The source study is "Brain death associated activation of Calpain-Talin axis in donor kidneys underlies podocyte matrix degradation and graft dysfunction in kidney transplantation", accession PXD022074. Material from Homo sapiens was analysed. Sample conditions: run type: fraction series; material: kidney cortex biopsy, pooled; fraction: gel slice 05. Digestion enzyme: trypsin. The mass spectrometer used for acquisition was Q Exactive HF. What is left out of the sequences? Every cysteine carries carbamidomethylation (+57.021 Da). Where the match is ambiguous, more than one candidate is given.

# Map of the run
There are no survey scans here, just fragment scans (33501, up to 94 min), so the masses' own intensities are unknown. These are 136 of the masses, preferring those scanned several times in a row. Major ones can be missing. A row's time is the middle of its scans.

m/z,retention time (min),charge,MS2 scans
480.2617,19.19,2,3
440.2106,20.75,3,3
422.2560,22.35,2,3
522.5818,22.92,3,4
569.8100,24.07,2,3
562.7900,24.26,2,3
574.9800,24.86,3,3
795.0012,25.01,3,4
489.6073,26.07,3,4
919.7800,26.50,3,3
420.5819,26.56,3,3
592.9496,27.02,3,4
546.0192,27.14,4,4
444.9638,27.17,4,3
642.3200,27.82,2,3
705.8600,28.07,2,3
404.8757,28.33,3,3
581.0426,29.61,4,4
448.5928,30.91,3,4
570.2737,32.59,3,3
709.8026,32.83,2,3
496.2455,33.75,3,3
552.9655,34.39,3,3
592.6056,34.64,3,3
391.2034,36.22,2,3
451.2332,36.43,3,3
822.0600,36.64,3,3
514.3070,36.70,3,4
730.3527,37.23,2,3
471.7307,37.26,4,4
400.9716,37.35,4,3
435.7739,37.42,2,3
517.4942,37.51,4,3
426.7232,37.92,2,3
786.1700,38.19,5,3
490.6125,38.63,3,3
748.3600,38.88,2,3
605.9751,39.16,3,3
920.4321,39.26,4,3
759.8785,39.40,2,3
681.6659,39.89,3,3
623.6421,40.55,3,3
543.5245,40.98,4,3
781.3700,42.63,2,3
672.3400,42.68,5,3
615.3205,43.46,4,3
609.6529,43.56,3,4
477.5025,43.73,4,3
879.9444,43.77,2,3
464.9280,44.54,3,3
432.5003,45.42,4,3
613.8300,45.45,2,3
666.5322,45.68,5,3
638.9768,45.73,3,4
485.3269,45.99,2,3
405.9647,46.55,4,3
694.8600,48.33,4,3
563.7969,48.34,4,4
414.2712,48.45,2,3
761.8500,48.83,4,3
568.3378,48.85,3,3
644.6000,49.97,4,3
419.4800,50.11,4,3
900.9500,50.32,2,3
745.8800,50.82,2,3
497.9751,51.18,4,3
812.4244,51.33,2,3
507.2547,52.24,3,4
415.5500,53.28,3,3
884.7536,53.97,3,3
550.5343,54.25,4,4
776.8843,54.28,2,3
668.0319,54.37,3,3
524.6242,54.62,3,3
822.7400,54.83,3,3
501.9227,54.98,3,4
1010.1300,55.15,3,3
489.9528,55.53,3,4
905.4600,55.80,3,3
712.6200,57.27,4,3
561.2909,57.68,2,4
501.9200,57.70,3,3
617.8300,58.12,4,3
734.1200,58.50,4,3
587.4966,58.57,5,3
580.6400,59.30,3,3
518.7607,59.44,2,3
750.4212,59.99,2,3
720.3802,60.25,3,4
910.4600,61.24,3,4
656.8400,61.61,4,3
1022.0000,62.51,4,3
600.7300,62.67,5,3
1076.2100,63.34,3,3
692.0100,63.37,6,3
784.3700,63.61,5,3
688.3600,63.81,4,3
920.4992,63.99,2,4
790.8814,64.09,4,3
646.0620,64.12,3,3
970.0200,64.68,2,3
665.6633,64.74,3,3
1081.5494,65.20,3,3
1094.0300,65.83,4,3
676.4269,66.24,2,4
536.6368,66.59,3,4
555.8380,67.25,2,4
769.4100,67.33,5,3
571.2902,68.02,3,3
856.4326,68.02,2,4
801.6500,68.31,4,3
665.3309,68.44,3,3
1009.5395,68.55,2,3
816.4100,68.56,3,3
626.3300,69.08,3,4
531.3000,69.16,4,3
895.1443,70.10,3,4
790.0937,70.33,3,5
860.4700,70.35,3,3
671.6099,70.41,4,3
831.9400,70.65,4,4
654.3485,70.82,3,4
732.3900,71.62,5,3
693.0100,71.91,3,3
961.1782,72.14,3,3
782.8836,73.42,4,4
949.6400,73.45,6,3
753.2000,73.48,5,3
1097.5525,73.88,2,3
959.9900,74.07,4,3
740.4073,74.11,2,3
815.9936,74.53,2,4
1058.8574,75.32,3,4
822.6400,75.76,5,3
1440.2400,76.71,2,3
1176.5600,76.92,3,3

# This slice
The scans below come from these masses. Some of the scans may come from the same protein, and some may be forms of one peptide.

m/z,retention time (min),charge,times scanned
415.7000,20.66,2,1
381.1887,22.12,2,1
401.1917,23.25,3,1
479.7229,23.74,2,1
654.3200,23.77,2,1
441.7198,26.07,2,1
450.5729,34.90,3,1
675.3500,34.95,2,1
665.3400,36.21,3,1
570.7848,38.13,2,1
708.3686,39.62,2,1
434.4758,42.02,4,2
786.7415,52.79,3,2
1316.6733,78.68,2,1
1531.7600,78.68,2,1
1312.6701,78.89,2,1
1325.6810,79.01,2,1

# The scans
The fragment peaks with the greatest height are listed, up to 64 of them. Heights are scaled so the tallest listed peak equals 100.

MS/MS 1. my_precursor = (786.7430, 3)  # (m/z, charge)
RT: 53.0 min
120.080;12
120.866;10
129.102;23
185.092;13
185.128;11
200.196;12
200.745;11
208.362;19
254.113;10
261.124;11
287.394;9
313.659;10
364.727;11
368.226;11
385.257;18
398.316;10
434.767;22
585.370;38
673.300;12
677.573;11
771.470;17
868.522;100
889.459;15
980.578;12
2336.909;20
Peptide matches:
1. NKPYISWPSSGGSEPSVTVPLR, tentative
Fragment assignments: 185.092: int. PS, 261.124: int. PY, 368.226: y3-NH3, 385.257: y3, 434.767: y8 2+, 585.370: y5, 771.470: y7, 868.522: y8, 889.459: b7

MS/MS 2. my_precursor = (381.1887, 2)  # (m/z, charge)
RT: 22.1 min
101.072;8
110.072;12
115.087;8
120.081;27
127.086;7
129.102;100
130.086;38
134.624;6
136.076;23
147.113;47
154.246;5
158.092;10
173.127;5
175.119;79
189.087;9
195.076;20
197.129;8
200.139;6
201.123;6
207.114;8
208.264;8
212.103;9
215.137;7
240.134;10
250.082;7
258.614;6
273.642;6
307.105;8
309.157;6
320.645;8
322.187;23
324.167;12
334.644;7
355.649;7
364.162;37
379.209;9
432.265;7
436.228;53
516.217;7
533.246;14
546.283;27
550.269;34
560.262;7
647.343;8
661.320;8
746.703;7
Peptide matches:
1. NPNGGFR, confident
Fragment assignments: 120.081: Imm-F, 158.092: y1-NH3, 175.119: y1, 195.076: b2-NH3, 212.103: b2, 322.187: y2, 324.167: y6 2+, 379.209: y3, 436.228: y4, 533.246: y5-NH3, 550.269: y5

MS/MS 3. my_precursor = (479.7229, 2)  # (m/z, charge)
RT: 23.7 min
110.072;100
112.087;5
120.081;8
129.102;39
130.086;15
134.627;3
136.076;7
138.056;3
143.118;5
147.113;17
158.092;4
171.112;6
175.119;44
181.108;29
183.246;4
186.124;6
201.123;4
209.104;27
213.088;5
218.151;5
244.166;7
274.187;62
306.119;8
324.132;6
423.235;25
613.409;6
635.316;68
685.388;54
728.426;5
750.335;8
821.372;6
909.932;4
Peptide matches:
1. HADPDFTR, confident
Fragment assignments: 110.072: Imm-H, 112.087: Imm-R-NH3, 120.081: Imm-F, 158.092: y1-NH3, 175.119: y1, 181.108: a2, 209.104: b2, 213.088: int. DP, 306.119: b3-H2O, 324.132: b3, 423.235: y3, 635.316: y5, 750.335: y6, 821.372: y7

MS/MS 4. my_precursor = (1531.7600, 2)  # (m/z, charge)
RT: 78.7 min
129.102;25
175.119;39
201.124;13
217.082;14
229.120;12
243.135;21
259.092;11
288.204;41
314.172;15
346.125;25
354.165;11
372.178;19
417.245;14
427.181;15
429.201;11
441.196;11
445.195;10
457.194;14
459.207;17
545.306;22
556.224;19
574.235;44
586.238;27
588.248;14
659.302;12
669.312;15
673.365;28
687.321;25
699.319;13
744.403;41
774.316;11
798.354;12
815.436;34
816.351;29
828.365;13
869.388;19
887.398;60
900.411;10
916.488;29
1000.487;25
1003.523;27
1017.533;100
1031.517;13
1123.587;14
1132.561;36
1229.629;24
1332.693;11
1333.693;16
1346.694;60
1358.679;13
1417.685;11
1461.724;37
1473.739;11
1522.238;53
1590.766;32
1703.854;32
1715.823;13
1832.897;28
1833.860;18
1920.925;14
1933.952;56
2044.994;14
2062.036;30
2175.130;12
Peptide matches:
1. KEGPIPPDAQNPDMSFFKMLFLPESAR, tentative
Fragment assignments: 175.119: y1, 1000.487: b18 2+, 1703.854: y14

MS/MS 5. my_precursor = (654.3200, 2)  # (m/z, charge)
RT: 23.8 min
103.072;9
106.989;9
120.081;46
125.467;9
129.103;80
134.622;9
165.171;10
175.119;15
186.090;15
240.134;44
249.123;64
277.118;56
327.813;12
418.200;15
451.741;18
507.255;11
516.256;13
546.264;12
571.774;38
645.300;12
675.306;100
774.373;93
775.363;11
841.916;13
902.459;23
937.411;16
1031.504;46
Peptide matches:
1. FEEKVEQGGER, fairly confident
Fragment assignments: 120.081: Imm-F, 175.119: y1, 249.123: a2, 277.118: b2, 418.200: y4, 451.741: y8 2+, 507.255: y9-H2O 2+, 516.256: y9 2+, 546.264: y5, 571.774: y10-H2O 2+, 645.300: p-H2O 2+, 675.306: y6, 774.373: y7, 902.459: y8, 1031.504: y9

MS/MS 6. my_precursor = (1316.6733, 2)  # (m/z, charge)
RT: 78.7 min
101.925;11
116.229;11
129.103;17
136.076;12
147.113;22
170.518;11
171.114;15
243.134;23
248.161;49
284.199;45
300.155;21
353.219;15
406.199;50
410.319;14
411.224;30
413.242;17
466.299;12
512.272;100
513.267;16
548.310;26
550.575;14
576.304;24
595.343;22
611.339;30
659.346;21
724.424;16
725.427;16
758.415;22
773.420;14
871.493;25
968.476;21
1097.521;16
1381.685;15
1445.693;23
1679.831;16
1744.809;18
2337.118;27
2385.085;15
Peptide matches:
1. GILEYLTVAEVVETM[Oxidation]EDLVTYTK, confident
Fragment assignments: 129.103: y1-H2O, 136.076: Imm-Y, 147.113: y1, 171.114: b2, 243.134: int. LE, 248.161: y2, 284.199: b3, 300.155: int. VAE, 406.199: int. LEY, 411.224: y3, 413.242: b4, 512.272: y4, 548.310: a5, 576.304: b5, 611.339: y5, 724.424: y6, 871.493: b8-H2O, 1097.521: y9-H2O, 1679.831: y15-CH4SO

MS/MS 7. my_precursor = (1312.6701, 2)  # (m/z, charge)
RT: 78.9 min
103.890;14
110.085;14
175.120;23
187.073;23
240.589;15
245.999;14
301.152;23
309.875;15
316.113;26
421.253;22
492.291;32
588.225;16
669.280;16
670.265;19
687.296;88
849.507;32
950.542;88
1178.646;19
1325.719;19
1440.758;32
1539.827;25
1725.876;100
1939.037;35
Peptide matches:
1. DAEASNVLVGEVDFLDTPFIAFVR, confident
Fragment assignments: 175.120: y1, 187.073: b2, 301.152: int. SNV, 316.113: b3, 421.253: y3, 492.291: y4, 588.225: b6, 669.280: b7-H2O, 670.265: b7-NH3, 687.296: b7, 849.507: y7, 950.542: y8, 1178.646: y10, 1325.719: y11, 1440.758: y12, 1539.827: y13, 1725.876: y15

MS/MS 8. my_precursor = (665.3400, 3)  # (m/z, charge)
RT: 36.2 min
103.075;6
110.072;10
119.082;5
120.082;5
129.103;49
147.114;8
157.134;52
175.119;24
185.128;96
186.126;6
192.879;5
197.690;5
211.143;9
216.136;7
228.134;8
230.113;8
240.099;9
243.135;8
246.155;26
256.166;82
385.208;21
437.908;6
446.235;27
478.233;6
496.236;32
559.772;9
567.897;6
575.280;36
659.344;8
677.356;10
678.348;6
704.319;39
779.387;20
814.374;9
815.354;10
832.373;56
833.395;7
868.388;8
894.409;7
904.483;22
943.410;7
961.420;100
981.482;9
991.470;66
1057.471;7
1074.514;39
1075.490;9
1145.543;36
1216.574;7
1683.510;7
Peptide matches:
1. SKFSGAVLNVPDTSDNSKK, fairly confident
Fragment assignments: 120.082: Imm-F, 129.103: y1-H2O, 147.114: y1, 216.136: b2, 496.236: y9 2+, 659.344: y12 2+, 677.356: b7, 678.348: y6, 779.387: y7, 894.409: y8, 904.483: b9, 991.470: y9

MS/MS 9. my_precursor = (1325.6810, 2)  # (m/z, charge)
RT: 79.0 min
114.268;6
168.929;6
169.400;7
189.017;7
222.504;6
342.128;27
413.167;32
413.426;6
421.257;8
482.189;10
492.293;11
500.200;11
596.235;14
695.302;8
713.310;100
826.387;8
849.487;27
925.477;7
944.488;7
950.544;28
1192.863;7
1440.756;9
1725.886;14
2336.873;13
Peptide matches:
1. [Delta:H(2)C(2)]-DAEASNVLVGEVDFLDTPFIAFVR, tentative
Fragment assignments: 342.128: b3, 413.167: b4, 421.257: y3, 482.189: b5-H2O, 492.293: y4, 500.200: b5, 596.235: b6-H2O, 695.302: b7-H2O, 713.310: b7, 826.387: b8, 849.487: y7, 925.477: b9, 950.544: y8, 1440.756: y12, 1725.886: y15

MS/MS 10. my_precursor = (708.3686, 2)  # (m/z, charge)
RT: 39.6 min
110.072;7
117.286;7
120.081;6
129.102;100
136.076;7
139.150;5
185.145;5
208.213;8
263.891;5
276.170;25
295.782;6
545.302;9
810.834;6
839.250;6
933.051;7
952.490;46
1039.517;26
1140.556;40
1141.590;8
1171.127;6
Peptide matches:
1. FKTSPYFPTTAR, fairly confident
Fragment assignments: 120.081: Imm-F, 136.076: Imm-Y, 276.170: b2, 545.302: y5, 952.490: y8, 1039.517: y9, 1140.556: y10

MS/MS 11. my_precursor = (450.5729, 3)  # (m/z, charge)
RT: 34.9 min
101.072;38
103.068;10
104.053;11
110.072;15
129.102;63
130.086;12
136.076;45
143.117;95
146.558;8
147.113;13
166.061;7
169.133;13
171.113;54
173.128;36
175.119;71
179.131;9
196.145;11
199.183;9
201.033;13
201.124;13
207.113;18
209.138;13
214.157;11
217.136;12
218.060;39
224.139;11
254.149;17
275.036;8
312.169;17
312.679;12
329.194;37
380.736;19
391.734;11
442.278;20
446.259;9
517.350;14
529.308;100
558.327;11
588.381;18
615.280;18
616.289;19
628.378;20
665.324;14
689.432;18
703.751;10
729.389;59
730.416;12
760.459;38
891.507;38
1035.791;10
Peptide matches:
1. GCQLMATATLKR, confident
Fragment assignments: 101.072: Imm-Q, 104.053: Imm-M, 175.119: y1, 218.060: b2, 380.736: y7 2+, 446.259: y8 2+, 517.350: y4, 588.381: y5, 689.432: y6, 760.459: y7, 891.507: y8

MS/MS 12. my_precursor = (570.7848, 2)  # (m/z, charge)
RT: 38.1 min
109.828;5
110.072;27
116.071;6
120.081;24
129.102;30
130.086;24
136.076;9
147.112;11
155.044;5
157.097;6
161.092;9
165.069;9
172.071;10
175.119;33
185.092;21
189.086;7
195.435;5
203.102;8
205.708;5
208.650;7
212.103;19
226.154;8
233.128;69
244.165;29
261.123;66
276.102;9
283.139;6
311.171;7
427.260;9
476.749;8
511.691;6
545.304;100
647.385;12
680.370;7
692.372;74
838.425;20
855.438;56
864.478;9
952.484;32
Peptide matches:
1. TSPYFPTTAR, fairly confident
Fragment assignments: 120.081: Imm-F, 136.076: Imm-Y, 157.097: int. SP-CO, 161.092: a2, 175.119: y1, 185.092: int. SP, 189.086: b2, 203.102: int. TT, 233.128: int. PY-CO, 261.123: int. PY, 476.749: y8 2+, 545.304: y5, 692.372: y6, 855.438: y7, 952.484: y8

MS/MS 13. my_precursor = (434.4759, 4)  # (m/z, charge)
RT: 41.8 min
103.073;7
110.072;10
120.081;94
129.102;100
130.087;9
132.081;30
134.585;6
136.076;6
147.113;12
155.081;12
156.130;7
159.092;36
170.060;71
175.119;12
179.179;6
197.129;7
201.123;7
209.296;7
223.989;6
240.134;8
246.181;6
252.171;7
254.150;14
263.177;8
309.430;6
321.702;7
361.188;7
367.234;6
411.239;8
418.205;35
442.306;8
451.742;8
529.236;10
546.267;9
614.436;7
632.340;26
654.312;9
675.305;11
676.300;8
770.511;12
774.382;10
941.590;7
Compared with scan 5, the neutral mass is about 427.25 Da heavier. Recurring here: scan 5's y1, y4, y5, y6, y7 and y8 2+.
Peptide matches:
1. WIKFEEKVEQGGER, confident
Fragment assignments: 120.081: Imm-F, 159.092: Imm-W, 175.119: y1, 361.188: y3, 411.239: b3-NH3, 418.205: y4, 451.742: y8 2+, 529.236: y5-NH3, 546.267: y5, 654.312: y11 2+, 675.305: y6, 774.382: y7

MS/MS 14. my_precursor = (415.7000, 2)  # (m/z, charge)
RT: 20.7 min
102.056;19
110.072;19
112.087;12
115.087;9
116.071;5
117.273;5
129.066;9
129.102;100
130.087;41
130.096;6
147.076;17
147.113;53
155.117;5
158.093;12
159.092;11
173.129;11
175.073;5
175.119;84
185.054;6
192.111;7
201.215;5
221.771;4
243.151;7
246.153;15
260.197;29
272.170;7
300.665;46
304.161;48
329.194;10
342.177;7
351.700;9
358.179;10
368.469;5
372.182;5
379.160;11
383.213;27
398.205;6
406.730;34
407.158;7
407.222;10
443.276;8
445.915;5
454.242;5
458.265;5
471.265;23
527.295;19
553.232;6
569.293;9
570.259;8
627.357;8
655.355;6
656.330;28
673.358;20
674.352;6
Peptide matches:
1. SSSWHAR, confident
Fragment assignments: 110.072: Imm-H, 112.087: Imm-R-NH3, 147.076: a2, 158.093: y1-NH3, 159.092: Imm-W, 175.073: b2, 175.119: y1, 246.153: y2, 372.182: y6 2+, 383.213: y3, 569.293: y4, 656.330: y5

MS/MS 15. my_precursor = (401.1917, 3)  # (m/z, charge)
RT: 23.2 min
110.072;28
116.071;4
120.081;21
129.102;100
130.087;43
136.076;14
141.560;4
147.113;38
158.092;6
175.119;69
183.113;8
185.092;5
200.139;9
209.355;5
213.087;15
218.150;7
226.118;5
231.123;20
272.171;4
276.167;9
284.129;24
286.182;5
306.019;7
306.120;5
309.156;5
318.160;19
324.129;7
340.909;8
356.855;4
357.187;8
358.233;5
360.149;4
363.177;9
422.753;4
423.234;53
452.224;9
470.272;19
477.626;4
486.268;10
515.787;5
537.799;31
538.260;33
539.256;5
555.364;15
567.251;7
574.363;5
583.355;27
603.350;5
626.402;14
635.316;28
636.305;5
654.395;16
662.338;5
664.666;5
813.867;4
Relative to scan 3, this peptide measures about 243.12 Da heavier. The peaks in common include that scan's y1, y3 and y5. Shifted by that mass: scan 3's b2 to 452.224 (b4 here), b3 to 567.251 (b5 here).
Peptide matches:
1. DKHADPDFTR, confident
Fragment assignments: 110.072: Imm-H, 120.081: Imm-F, 158.092: y1-NH3, 175.119: y1, 226.118: b2-H2O, 276.167: y2, 284.129: b5 2+, 309.156: y5-H2O 2+, 318.160: y5 2+, 324.129: int. HAD, 363.177: b3-H2O, 423.234: y3, 452.224: b4, 538.260: y4, 539.256: a5, 567.251: b5, 635.316: y5
Probable second peptide in the scan: RAEILAK (2+, m/z 400.75): 147.113: y1, 218.150: y2, 357.187: b3, 470.272: b4, 583.355: b5, 654.395: b6

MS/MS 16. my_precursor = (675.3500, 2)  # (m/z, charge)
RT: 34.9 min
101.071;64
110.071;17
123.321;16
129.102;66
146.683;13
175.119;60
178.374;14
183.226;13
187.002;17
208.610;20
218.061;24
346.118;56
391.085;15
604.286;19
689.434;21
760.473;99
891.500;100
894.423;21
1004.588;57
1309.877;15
The same neutral mass as scan 11, in a different charge state and at about the same time. Shared peaks include scan 11's b2, y1, y6, y7 and y8.
Peptide matches:
1. GCQLMATATLKR, fairly confident
Fragment assignments: 101.071: Imm-Q, 175.119: y1, 218.061: b2, 346.118: b3, 689.434: y6, 760.473: y7, 891.500: y8, 1004.588: y9

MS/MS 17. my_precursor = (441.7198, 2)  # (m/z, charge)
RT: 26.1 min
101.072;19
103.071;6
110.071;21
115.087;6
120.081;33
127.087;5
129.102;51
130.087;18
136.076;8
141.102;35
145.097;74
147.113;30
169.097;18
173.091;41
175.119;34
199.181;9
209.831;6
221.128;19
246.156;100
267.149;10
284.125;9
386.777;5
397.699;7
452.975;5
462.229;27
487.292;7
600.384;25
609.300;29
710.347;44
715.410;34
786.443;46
Peptide matches:
1. TATFTDAR, confident
Fragment assignments: 120.081: Imm-F, 145.097: a2, 173.091: b2, 175.119: y1, 246.156: y2, 462.229: y4, 609.300: y5, 710.347: y6

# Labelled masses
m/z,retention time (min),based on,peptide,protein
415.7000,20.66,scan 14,SSSWHAR,PSME4
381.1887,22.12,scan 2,NPNGGFR,ATP2B4
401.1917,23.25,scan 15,DKHADPDFTR,ITIH2
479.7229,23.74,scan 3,HADPDFTR,ITIH2
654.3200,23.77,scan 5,FEEKVEQGGER,SLC4A4
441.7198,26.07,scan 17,TATFTDAR,ABCC4
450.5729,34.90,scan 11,GCQLMATATLKR,CDC42BPB
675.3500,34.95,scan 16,GCQLMATATLKR,CDC42BPB
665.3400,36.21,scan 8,SKFSGAVLNVPDTSDNSKK,CDC42BPB
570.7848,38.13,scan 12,TSPYFPTTAR,SLC4A4
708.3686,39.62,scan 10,FKTSPYFPTTAR,SLC4A4
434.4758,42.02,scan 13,WIKFEEKVEQGGER,SLC4A4
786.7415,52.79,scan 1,NKPYISWPSSGGSEPSVTVPLR (uncertain),"CDC42BPB, if the peptide is right"
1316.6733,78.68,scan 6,GILEYLTVAEVVETM[Oxidation]EDLVTYTK,VCL
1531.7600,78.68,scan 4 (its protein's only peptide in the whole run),KEGPIPPDAQNPDMSFFKMLFLPESAR (only a guess),"F8, if the peptide is right (rests on one peptide)"
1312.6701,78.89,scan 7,DAEASNVLVGEVDFLDTPFIAFVR,SLC4A4
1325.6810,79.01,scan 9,[Delta:H(2)C(2)]-DAEASNVLVGEVDFLDTPFIAFVR (only a guess),"SLC4A4, if the peptide is right"

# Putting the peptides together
- Scans 3 and 15: 2 peptides of Inter-alpha-trypsin inhibitor heavy chain H2 (ITIH2, P19823). These scans cover residues 572-581 of its 946 residues.
- Scans 5, 7, 10, 12 and 13: 5 peptides of Electrogenic sodium bicarbonate cotransporter 1 (SLC4A4, Q9Y6R1). These scans cover residues 131-144, 281-304 and 713-724 of its 1079 residues. Scan 9 may belong here too.
- Scans 8, 11 and 16: 2 peptides of Serine/threonine-protein kinase MRCK beta (CDC42BPB, Q9Y5S2). These scans cover residues 1327-1338 and 1527-1545 of its 1711 residues. Scan 1 may belong here too.